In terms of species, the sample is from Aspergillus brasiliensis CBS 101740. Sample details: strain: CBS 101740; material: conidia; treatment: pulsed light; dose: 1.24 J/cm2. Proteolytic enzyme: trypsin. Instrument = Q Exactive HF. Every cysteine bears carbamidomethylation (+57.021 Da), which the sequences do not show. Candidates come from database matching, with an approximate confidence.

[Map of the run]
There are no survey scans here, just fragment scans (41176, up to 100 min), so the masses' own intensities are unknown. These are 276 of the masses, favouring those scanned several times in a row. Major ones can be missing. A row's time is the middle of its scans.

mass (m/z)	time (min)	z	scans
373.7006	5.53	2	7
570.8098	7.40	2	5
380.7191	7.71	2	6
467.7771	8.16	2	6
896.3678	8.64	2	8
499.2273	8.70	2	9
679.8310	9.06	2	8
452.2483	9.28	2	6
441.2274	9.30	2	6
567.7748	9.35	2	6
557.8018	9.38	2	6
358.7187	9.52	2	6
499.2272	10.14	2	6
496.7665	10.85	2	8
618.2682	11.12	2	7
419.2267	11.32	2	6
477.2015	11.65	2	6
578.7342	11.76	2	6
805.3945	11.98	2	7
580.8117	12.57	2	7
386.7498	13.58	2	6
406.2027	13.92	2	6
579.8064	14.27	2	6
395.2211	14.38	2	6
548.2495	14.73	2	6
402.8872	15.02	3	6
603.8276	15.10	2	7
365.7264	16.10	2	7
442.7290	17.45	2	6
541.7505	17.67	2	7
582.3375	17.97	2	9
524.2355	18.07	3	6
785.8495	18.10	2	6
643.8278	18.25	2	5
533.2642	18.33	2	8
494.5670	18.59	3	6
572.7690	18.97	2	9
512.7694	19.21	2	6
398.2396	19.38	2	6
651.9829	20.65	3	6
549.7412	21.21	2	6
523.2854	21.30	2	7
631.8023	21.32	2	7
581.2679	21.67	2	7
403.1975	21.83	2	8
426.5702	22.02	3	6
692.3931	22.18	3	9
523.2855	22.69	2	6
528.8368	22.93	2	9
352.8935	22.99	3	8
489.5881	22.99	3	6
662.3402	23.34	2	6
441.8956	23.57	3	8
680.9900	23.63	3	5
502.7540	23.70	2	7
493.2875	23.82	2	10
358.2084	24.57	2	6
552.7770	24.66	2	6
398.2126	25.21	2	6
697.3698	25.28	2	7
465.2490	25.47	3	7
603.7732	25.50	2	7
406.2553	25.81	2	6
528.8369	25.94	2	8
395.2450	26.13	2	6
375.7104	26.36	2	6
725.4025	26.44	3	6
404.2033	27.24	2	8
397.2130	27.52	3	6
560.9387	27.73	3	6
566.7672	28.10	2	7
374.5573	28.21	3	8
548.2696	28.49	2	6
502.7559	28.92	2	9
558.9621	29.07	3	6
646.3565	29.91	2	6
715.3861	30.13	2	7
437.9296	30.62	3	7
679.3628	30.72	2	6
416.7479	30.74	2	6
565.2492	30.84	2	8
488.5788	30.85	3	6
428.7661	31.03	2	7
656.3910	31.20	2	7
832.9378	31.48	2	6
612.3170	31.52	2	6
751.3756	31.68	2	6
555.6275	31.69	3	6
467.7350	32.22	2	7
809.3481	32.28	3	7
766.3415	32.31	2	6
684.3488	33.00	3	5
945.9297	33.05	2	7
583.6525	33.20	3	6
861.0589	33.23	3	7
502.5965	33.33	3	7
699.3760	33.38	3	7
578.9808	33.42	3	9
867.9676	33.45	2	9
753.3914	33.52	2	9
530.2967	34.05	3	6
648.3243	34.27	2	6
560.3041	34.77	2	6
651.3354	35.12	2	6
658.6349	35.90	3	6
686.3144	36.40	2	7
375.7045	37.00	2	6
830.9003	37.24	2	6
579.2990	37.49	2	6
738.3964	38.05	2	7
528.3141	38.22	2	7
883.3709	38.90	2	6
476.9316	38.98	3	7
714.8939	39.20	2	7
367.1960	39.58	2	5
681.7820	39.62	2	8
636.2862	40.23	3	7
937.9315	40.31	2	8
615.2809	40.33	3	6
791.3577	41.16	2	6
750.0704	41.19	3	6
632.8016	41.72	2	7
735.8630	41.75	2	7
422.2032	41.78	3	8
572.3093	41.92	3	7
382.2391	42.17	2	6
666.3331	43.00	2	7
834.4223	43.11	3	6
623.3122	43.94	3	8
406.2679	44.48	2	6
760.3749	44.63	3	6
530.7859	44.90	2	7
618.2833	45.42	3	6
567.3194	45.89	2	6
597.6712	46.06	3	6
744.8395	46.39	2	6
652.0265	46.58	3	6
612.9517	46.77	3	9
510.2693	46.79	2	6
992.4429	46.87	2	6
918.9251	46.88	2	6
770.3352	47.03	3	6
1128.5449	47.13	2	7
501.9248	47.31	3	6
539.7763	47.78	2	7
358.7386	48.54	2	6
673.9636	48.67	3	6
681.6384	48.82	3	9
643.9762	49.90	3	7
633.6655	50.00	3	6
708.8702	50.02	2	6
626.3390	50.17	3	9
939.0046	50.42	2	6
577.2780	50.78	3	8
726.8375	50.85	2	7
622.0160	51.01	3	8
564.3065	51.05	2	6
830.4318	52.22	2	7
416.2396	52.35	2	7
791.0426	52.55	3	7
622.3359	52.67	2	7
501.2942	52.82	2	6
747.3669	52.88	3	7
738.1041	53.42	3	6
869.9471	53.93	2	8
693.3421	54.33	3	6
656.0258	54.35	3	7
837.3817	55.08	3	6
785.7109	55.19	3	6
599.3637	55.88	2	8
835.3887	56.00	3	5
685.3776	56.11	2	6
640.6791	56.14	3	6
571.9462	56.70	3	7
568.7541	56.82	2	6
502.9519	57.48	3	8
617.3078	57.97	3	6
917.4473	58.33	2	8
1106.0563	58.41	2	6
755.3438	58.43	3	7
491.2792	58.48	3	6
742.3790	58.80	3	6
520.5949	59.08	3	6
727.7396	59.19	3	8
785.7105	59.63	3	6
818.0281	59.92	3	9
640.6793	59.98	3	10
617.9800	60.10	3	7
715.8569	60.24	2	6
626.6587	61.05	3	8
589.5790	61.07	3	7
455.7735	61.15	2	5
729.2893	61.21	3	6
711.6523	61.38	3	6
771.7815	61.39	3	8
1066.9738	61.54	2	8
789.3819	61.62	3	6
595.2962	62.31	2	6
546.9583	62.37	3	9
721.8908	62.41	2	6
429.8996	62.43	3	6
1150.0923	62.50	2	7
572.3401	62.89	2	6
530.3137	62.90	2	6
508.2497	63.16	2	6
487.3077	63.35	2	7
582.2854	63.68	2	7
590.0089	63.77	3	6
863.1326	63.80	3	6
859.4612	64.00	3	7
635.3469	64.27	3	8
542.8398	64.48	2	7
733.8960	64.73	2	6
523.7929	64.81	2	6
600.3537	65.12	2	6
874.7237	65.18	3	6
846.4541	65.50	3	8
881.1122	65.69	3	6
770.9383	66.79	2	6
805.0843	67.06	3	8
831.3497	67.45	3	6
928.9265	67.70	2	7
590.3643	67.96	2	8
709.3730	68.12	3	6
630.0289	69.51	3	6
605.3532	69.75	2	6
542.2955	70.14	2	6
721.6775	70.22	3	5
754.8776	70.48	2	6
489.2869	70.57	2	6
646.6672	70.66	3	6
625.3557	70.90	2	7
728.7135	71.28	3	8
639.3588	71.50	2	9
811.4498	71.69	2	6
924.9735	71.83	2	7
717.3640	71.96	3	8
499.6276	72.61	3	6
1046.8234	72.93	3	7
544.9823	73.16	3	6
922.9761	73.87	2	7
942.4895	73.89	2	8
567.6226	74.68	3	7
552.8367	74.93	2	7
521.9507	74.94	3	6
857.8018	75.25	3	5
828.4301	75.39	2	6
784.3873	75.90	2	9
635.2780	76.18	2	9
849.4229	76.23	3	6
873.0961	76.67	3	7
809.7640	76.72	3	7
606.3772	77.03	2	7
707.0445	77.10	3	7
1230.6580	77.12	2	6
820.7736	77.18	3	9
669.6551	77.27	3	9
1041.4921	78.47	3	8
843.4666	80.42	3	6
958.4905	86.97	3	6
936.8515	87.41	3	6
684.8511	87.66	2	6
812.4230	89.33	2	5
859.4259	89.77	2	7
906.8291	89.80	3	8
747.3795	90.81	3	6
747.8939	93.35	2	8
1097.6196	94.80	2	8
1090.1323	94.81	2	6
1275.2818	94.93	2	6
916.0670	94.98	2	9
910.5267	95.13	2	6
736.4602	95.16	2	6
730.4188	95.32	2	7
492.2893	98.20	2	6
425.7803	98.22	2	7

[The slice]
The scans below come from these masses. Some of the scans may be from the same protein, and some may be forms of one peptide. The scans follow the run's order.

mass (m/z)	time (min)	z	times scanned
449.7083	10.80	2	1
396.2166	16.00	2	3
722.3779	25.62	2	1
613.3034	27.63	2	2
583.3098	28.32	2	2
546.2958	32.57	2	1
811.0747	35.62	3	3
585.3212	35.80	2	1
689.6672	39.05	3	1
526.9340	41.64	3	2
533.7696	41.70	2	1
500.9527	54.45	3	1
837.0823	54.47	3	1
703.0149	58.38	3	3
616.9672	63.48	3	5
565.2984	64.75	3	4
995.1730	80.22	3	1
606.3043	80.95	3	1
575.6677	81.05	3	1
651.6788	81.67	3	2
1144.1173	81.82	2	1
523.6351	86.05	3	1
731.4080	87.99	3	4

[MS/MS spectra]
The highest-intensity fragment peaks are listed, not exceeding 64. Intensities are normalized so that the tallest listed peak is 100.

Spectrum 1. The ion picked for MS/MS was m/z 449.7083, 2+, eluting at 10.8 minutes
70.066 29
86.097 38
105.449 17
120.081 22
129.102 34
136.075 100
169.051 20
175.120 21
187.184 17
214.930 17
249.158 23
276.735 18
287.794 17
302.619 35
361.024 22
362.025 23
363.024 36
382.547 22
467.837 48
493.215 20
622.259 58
Peak annotations:
- 175.120: y1
- 493.215: y4
- 622.259: y5
- 249.158: a2
- 86.097: Imm-L/I
- 136.075: Imm-Y
Best hit: YLECSAR (confidence 95%)

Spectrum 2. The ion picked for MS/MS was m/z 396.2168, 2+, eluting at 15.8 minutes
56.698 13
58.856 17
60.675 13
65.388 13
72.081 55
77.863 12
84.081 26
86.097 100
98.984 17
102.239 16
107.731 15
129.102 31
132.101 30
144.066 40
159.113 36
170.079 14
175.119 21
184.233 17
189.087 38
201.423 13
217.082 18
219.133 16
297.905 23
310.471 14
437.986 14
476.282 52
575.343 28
Peak annotations:
- 175.119: y1
- 476.282: y4
- 575.343: y5
- 217.082: b2
- 189.087: a2
- 72.081: Imm-V
- 86.097: Imm-L/I
Best hit: DTVSTLR (confidence 35%)

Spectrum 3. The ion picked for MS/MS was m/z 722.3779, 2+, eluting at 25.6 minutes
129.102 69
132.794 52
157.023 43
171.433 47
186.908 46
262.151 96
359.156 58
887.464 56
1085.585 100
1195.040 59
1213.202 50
Peak annotations:
- 262.151: y2
- 1085.585: y11
- 359.156: b3
Best hit: KDDPTAAVVVADSR (confidence 60%)

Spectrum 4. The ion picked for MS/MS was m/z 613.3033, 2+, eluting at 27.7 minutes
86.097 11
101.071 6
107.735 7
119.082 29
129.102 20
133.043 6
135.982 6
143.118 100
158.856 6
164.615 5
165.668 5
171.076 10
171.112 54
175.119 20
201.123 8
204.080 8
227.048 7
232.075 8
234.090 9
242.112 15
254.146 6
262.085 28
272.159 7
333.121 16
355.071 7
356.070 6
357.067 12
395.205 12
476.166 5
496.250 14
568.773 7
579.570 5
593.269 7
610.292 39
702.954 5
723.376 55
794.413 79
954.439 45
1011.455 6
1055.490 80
Peak annotations:
- 175.119: y1
- 395.205: y3
- 496.250: y4
- 610.292: y5
- 723.376: y6
- 794.413: y7
- 954.439: y8
- 1055.490: y9
- 171.112: b2
- 272.159: b3
- 593.269: y5-NH3
- 568.773: y10-H2O^2
- 254.146: b3-H2O
- 143.118: a2
- 201.123: internal-VT
- 204.080: internal-CA-CO
- 232.075: internal-CA
- 234.090: internal-TC-CO
- 262.085: internal-TC
- 333.121: internal-TCA
- 86.097: Imm-L/I
- 133.043: Imm-C(cam)
Best hit: AVTCALNTGYR (confidence 99%)

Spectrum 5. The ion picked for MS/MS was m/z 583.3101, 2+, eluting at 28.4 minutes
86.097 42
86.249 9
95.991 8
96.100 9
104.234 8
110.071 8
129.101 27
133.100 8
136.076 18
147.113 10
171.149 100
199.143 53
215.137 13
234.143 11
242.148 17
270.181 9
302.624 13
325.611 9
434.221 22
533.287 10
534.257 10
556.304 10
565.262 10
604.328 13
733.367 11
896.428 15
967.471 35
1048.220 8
Peak annotations:
- 147.113: y1
- 234.143: y2
- 434.221: y4
- 533.287: y5
- 604.328: y6
- 733.367: y7
- 896.428: y8
- 967.471: y9
- 199.143: b2
- 270.181: b3
- 129.101: y1-H2O
- 171.149: a2
- 242.148: internal-AVA
- 136.076: Imm-Y
Best hit: VVAYEAVAESK (confidence 99%)

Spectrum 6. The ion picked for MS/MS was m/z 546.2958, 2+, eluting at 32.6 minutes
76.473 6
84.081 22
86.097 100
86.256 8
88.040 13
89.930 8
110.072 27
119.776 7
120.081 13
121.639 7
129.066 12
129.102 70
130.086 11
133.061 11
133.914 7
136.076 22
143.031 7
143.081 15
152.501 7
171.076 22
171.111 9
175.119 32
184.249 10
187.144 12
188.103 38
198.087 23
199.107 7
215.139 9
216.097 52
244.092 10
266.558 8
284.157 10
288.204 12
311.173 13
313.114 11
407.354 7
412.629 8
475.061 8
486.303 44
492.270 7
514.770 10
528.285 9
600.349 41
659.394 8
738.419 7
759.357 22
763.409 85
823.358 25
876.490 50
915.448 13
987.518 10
Peak annotations:
- 175.119: y1
- 288.204: y2
- 486.303: y4
- 600.349: y5
- 763.409: y6
- 876.490: y7
- 216.097: b2
- 198.087: b2-H2O
- 311.173: b3-H2O
- 188.103: a2
- 171.111: internal-PT-CO
- 187.144: internal-TL-CO
- 199.107: internal-PT
- 215.139: internal-TL
- 86.097: Imm-L/I
- 136.076: Imm-Y
Best hit: NTLYNPTIR (confidence 99%)

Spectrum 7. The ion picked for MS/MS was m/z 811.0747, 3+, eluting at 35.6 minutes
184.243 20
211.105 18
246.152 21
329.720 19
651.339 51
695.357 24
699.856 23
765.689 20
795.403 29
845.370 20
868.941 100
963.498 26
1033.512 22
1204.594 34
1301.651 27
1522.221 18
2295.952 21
Peak annotations:
- 795.403: y9
- 963.498: y11
- 1204.594: y14
- 1301.651: y15
- 651.339: y15^2
- 699.856: y16^2
- 868.941: y20^2
- 695.357: b10
- 1033.512: b14
Best hit: AAGGVGGPGAPPSGPPPSGPASGPPGGAPR (confidence 60%)

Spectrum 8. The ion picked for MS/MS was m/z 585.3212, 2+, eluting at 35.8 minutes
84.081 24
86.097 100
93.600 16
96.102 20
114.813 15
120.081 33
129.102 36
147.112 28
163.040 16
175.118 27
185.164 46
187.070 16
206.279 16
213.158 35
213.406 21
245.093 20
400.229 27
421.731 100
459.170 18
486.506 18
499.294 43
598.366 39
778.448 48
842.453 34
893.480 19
Peak annotations:
- 175.118: y1
- 400.229: y4
- 499.294: y5
- 598.366: y6
- 842.453: y8
- 421.731: y8^2
- 213.158: b2
- 893.480: y9-CH4SO
- 185.164: a2
- 245.093: internal-PM[+15.9949]
- 86.097: Imm-L/I
Best hit: VLDPM[+15.9949]VVGPAR (confidence 99%)

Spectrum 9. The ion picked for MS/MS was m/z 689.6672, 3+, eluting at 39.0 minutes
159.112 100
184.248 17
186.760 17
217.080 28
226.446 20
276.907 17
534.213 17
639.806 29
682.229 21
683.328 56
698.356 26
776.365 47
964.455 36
Peak annotations:
- 698.356: y6
- 964.455: y8
- 639.806: y12^2
- 683.328: y13^2
- 776.365: y14^2
- 159.112: a2
- 217.080: internal-SE
Best hit: SVSELWSGTGVHEHADSLR (confidence 90%)

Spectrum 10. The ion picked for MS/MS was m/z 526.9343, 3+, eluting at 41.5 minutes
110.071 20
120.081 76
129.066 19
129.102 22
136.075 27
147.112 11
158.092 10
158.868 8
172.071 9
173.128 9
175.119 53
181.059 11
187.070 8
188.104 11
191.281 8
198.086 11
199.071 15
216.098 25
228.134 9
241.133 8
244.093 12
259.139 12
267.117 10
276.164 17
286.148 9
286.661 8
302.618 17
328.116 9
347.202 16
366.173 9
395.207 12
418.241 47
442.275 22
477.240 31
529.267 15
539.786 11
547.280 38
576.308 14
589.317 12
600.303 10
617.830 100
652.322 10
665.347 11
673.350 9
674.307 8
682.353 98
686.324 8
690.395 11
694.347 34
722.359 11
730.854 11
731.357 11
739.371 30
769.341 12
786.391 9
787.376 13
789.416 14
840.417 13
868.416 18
Peak annotations:
- 175.119: y1
- 276.164: y2
- 347.202: y3
- 418.241: y4
- 547.280: y5
- 694.347: y6
- 539.786: y9^2
- 589.317: y10^2
- 617.830: y11^2
- 682.353: y12^2
- 739.371: y13^2
- 216.098: b2
- 652.322: b12^2
- 158.092: y1-NH3
- 259.139: y2-NH3
- 529.267: y5-H2O
- 673.350: y12-H2O^2
- 730.854: y13-NH3^2
- 198.086: b2-H2O
- 199.071: b2-NH3
- 328.116: b3-NH3
- 769.341: b7-NH3
- 868.416: b8-NH3
- 188.104: a2
- 187.070: internal-EG
- 244.093: internal-NE
- 286.148: internal-RE
- 120.081: Imm-F
- 731.357: y13-NH3^2 isotope
Best hit: TNEGVREVFEAATR (confidence 99%)

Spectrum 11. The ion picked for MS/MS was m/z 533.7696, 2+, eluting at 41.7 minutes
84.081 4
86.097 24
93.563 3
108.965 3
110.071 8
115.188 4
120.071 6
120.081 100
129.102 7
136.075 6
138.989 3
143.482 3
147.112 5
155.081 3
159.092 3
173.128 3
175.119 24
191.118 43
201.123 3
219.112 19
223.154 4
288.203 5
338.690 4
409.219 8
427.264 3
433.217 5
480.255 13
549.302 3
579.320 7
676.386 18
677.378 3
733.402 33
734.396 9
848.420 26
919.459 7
Peak annotations:
- 175.119: y1
- 409.219: y3
- 480.255: y4
- 579.320: y5
- 676.386: y6
- 338.690: y6^2
- 733.402: y7
- 848.420: y8
- 919.459: y9
- 219.112: b2
- 191.118: a2
- 155.081: internal-GP
- 120.081: Imm-F
Best hit: FADGPVASFR (confidence 99%)

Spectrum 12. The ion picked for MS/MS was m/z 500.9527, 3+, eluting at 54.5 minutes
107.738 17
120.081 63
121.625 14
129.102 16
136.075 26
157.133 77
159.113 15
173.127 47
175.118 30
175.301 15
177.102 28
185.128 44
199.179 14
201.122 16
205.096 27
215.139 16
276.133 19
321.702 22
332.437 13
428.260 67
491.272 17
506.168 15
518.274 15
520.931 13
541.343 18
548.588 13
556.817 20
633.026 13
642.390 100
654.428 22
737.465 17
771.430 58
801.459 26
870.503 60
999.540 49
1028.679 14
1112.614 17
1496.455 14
Peak annotations:
- 175.118: y1
- 642.390: y5
- 321.702: y5^2
- 771.430: y6
- 870.503: y7
- 999.540: y8
- 1112.614: y9
- 556.817: y9^2
- 185.128: b2
- 491.272: y8-H2O^2
- 157.133: a2
- 177.102: internal-GF-CO
- 205.096: internal-GF
- 276.133: internal-AGF
- 120.081: Imm-F
Best hit: LAGFLEVEPEKLR (confidence 99%)
Likely co-fragmented peptide: SIM[+15.9949]LLPVGR, charge 2, m/z 501.29; its peaks: b2 201.122, y4 428.260, y5 541.343, y6 654.428, y7 801.459

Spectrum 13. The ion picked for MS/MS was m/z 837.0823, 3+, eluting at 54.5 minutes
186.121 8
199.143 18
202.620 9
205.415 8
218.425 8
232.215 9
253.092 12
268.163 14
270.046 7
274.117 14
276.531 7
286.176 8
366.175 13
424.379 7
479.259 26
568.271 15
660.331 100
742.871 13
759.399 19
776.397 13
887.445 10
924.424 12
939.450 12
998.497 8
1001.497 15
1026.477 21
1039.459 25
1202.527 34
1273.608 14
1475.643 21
Peak annotations:
- 660.331: y6
- 759.399: y7
- 887.445: y8
- 1001.497: y9
- 1273.608: y12
- 253.092: b2
- 366.175: b3
- 479.259: b4
- 776.397: b7
- 939.450: b8
- 1026.477: b9
- 998.497: a9
- 268.163: internal-PLG
Best hit: HDILPEAYSPLGSQNQVPTTGER (confidence 99%)

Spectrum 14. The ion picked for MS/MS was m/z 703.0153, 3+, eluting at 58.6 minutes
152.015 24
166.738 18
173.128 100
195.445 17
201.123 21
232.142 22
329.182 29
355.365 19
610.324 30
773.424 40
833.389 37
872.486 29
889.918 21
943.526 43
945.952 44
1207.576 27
Peak annotations:
- 232.142: y2
- 773.424: y7
- 872.486: y8
- 943.526: y9
- 610.324: y11^2
- 833.389: y15^2
- 889.918: y16^2
- 201.123: b2
- 329.182: b3
- 173.128: a2
Best hit: SIQLSDEDFEAVNKVAEGR (confidence 90%)

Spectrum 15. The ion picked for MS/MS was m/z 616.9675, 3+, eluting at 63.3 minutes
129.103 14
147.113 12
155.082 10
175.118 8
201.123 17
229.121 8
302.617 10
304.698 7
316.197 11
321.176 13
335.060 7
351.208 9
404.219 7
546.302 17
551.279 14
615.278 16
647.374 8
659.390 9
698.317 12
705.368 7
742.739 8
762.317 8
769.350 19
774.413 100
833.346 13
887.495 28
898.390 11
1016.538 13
Peak annotations:
- 147.113: y1
- 321.176: y3
- 615.278: y5
- 762.317: y6
- 833.346: y7
- 546.302: b4
- 659.390: b5
- 774.413: b6
- 887.495: b7
- 1016.538: b8
- 129.103: y1-H2O
- 551.279: y5-CH4SO
- 698.317: y6-CH4SO
- 769.350: y7-CH4SO
- 898.390: y8-CH4SO
Best hit: LREFIDLEAM[+15.9949]FM[+15.9949]SSK (confidence 99%)

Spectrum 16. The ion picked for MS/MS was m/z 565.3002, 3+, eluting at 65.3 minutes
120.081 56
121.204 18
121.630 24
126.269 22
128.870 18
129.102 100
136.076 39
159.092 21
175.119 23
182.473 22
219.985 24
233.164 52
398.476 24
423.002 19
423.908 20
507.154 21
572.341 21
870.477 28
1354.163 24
Peak annotations: no assignments
Best hit: none found

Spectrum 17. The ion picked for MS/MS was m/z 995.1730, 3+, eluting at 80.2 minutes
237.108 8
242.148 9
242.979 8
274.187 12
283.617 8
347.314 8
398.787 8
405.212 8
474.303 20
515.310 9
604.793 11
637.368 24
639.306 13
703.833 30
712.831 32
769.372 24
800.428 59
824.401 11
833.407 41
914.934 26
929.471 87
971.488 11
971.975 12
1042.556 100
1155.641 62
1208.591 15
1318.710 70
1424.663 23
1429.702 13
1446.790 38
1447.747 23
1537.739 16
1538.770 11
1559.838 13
Peak annotations:
- 274.187: y2
- 474.303: y4
- 637.368: y5
- 800.428: y6
- 929.471: y7
- 1042.556: y8
- 1155.641: y9
- 1318.710: y10
- 1446.790: y11
- 1559.838: y12
- 1208.591: b11
- 604.793: b11^2
- 1424.663: b13
- 712.831: b13^2
- 1537.739: b14
- 769.372: b14^2
- 833.407: b15^2
- 914.934: b16^2
- 971.488: b17^2
- 639.306: b12-H2O^2
- 703.833: b13-H2O^2
- 824.401: b15-H2O^2
- 242.148: internal-IQ
- 405.212: internal-IQY
Best hit: KVLHAQAESDESEIQYLLEYYSLVR (confidence 90%)

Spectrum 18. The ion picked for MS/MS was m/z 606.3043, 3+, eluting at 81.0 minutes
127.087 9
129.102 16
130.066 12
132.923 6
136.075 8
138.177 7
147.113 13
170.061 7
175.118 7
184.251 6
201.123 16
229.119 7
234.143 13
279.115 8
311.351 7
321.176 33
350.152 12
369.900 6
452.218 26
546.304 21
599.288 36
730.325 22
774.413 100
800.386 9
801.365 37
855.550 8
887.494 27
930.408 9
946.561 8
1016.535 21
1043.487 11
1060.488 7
Relative to scan 15, the neutral mass is about 31.99 Da lighter. The peaks in common include that scan's b4, b6, b7, b8, y1 and y3. Shifted by that mass: scan 15's y6 to 730.325, y7 to 801.365.
Peak annotations:
- 147.113: y1
- 234.143: y2
- 321.176: y3
- 452.218: y4
- 599.288: y5
- 730.325: y6
- 801.365: y7
- 930.408: y8
- 1043.487: y9
- 546.304: b4
- 774.413: b6
- 887.494: b7
- 1016.535: b8
- 129.102: y1-H2O
- 127.087: b2-NH3^2
- 201.123: internal-ID-CO
- 229.119: internal-ID
- 279.115: internal-MF
- 350.152: internal-AMF
Best hit: LREFIDLEAMFMSSK (confidence 99%)

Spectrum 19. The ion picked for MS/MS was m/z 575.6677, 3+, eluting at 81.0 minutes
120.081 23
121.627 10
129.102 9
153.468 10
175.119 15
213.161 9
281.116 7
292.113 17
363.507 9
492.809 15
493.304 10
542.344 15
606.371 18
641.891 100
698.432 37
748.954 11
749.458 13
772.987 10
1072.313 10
Peak annotations:
- 175.119: y1
- 492.809: y8^2
- 542.344: y9^2
- 606.371: y10^2
- 641.891: y11^2
- 698.432: y12^2
- 748.954: y13^2
- 213.161: internal-VL
- 749.458: y13^2 isotope
Best hit: GGNTLAQVLIAWGLRR (confidence 90%)

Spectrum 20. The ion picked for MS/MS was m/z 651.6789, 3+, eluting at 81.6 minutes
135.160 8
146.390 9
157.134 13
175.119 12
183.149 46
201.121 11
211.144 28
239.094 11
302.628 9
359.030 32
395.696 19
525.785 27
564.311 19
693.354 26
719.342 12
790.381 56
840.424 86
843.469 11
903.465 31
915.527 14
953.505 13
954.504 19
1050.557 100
Peak annotations:
- 175.119: y1
- 564.311: y4
- 693.354: y5
- 840.424: y6
- 953.505: y7
- 1050.557: y8
- 525.785: y8^2
- 719.342: b7
- 790.381: b8
- 395.696: b8^2
- 903.465: b9
- 183.149: internal-LP-CO
- 211.144: internal-LP
Best hit: LQHGGPEALPLFEELFR (confidence 99%)

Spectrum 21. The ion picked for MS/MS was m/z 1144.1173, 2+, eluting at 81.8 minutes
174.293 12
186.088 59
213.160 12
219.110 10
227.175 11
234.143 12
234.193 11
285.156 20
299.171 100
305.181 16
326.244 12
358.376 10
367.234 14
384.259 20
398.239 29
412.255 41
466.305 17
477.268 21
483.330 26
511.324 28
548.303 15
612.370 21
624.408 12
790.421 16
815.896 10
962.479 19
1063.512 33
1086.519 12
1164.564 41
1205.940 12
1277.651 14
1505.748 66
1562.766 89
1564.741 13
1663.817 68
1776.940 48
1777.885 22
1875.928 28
Peak annotations:
- 234.143: y2
- 305.181: y3
- 477.268: y5
- 548.303: y6
- 790.421: y8
- 962.479: y10
- 1063.512: y11
- 1164.564: y12
- 1277.651: y13
- 1505.748: y15
- 1562.766: y16
- 1663.817: y17
- 186.088: b2
- 299.171: b3
- 412.255: b4
- 511.324: b5
- 624.408: b6
- 384.259: a4
- 483.330: a5
- 213.160: internal-IV
- 227.175: internal-LI
- 326.244: internal-LIV
Best hit: GQLIVLTGPMLTTGDELATAASK (confidence 99%)

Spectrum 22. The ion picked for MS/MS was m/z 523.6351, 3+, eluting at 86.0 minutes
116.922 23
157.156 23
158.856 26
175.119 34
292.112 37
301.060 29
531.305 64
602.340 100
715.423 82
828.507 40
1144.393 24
Peak annotations:
- 175.119: y1
- 531.305: y4
- 602.340: y5
- 715.423: y6
- 828.507: y7
Best hit: GGNTLAQVLIAWGLR (confidence 90%)

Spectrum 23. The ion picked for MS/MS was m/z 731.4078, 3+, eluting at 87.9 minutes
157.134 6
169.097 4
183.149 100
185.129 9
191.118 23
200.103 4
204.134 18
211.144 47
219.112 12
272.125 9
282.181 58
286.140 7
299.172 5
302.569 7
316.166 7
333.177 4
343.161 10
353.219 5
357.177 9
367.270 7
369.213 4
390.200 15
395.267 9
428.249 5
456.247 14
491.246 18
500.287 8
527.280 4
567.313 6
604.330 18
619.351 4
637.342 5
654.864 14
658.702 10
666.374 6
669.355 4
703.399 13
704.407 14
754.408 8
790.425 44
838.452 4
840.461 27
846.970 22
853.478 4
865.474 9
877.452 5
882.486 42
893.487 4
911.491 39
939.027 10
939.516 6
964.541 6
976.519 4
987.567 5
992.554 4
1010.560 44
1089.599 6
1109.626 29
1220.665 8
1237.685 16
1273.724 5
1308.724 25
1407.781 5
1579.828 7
Peak annotations:
- 204.134: y2
- 333.177: y3
- 390.200: y4
- 491.246: y5
- 604.330: y6
- 703.399: y7
- 840.461: y8
- 911.491: y9
- 456.247: y9^2
- 1010.560: y10
- 1109.626: y11
- 1237.685: y12
- 619.351: y12^2
- 1308.724: y13
- 654.864: y13^2
- 1407.781: y14
- 704.407: y14^2
- 1579.828: y16
- 790.425: y16^2
- 846.970: y17^2
- 882.486: y18^2
- 939.027: y19^2
- 987.567: y20^2
- 658.702: y20^3
- 219.112: b2
- 316.166: b3
- 500.287: b5
- 893.487: y9-H2O
- 992.554: y10-H2O
- 1220.665: y12-NH3
- 838.452: y17-NH3^2
- 191.118: a2
- 157.134: internal-IA-CO
- 169.097: internal-AP
- 183.149: internal-PI-CO
- 185.129: internal-IA
- 200.103: internal-AQ
- 211.144: internal-PI
- 272.125: internal-GDV
- 282.181: internal-API
- 286.140: internal-LGD
- 299.172: internal-VAQ
- 343.161: internal-GDVA
- 353.219: internal-APIA
- 357.177: internal-ALGD
- 395.267: internal-PIAL
- 567.313: internal-PIALGD
Best hit: FAPIALGDVAQVVAHVLTGEGK (confidence 99%)

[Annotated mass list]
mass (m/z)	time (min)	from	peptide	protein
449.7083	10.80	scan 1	YLECSAR	GTP-binding protein rhoA (A0A1L9UGC6)
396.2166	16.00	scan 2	DTVSTLR (only a guess)	NmrA-like domain-containing protein (A0A1L9UF33), if the peptide is right
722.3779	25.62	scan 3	KDDPTAAVVVADSR (uncertain)	phosphatidylserine decarboxylase (A0A1L9U9U3), if the peptide is right
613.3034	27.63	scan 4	AVTCALNTGYR	D-xylose reductase [NAD(P)H] (A0A1L9USV6)
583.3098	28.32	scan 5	VVAYEAVAESK	phosphatidylserine decarboxylase (A0A1L9U9U3)
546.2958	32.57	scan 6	NTLYNPTIR	Eukaryotic translation initiation factor 3 subunit L (A0A1L9UJP0)
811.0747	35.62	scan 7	AAGGVGGPGAPPSGPPPSGPASGPPGGAPR (uncertain)	VWFA domain-containing protein (A0A1L9UGZ4), if the peptide is right
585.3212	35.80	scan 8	VLDPM[+15.9949]VVGPAR	VWFA domain-containing protein (A0A1L9UGZ4)
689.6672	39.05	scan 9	SVSELWSGTGVHEHADSLR	Uncharacterized protein (A0A1L9ULB1)
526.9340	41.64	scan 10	TNEGVREVFEAATR	GTP-binding protein rhoA (A0A1L9UGC6)
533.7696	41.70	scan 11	FADGPVASFR	phosphatidylserine decarboxylase (A0A1L9U9U3)
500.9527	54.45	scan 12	LAGFLEVEPEKLR	Eukaryotic translation initiation factor 3 subunit L (A0A1L9UJP0)
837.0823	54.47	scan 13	HDILPEAYSPLGSQNQVPTTGER	D-xylose reductase [NAD(P)H] (A0A1L9USV6)
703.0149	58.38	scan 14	SIQLSDEDFEAVNKVAEGR	D-xylose reductase [NAD(P)H] (A0A1L9USV6)
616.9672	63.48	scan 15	LREFIDLEAM[+15.9949]FM[+15.9949]SSK	NmrA-like domain-containing protein (A0A1L9UF33)
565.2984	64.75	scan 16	unknown	-
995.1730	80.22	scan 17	KVLHAQAESDESEIQYLLEYYSLVR	NmrA-like domain-containing protein (A0A1L9UF33)
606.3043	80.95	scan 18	LREFIDLEAMFMSSK	NmrA-like domain-containing protein (A0A1L9UF33)
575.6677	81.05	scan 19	GGNTLAQVLIAWGLRR	D-xylose reductase [NAD(P)H] (A0A1L9USV6)
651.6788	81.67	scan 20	LQHGGPEALPLFEELFR	Eukaryotic translation initiation factor 3 subunit L (A0A1L9UJP0)
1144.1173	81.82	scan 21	GQLIVLTGPMLTTGDELATAASK	NmrA-like domain-containing protein (A0A1L9UF33)
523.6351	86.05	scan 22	GGNTLAQVLIAWGLR	D-xylose reductase [NAD(P)H] (A0A1L9USV6)
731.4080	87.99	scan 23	FAPIALGDVAQVVAHVLTGEGK	NmrA-like domain-containing protein (A0A1L9UF33)

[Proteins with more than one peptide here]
- Scans 1 and 10: 2 peptides of GTP-binding protein rhoA (ASPBRDRAFT_44979, A0A1L9UGC6). These scans cover residues 156-176 of its 193 residues.
- Scans 4, 13, 14, 19 and 22: 5 peptides of D-xylose reductase [NAD(P)H] (ASPBRDRAFT_40027, A0A1L9USV6). These scans cover residues 35-45, 210-232, 246-261 and 281-299 of its 325 residues.
- Scans 5 and 11: 2 peptides of phosphatidylserine decarboxylase (ASPBRDRAFT_46668, A0A1L9U9U3). These scans cover residues 149-159 and 183-192 of its 339 residues. Scan 3 may belong here too.
- Scans 6, 12 and 20: 3 peptides of Eukaryotic translation initiation factor 3 subunit L (ASPBRDRAFT_65600, A0A1L9UJP0). These scans cover residues 326-342, 379-387 and 401-413 of its 476 residues.
- Scans 15, 17, 18, 21 and 23: 4 peptides of NmrA-like domain-containing protein (ASPBRDRAFT_208055, A0A1L9UF33). These scans cover residues 128-142, 188-209, 218-240 and 258-282 of its 327 residues. Scan 2 may belong here too.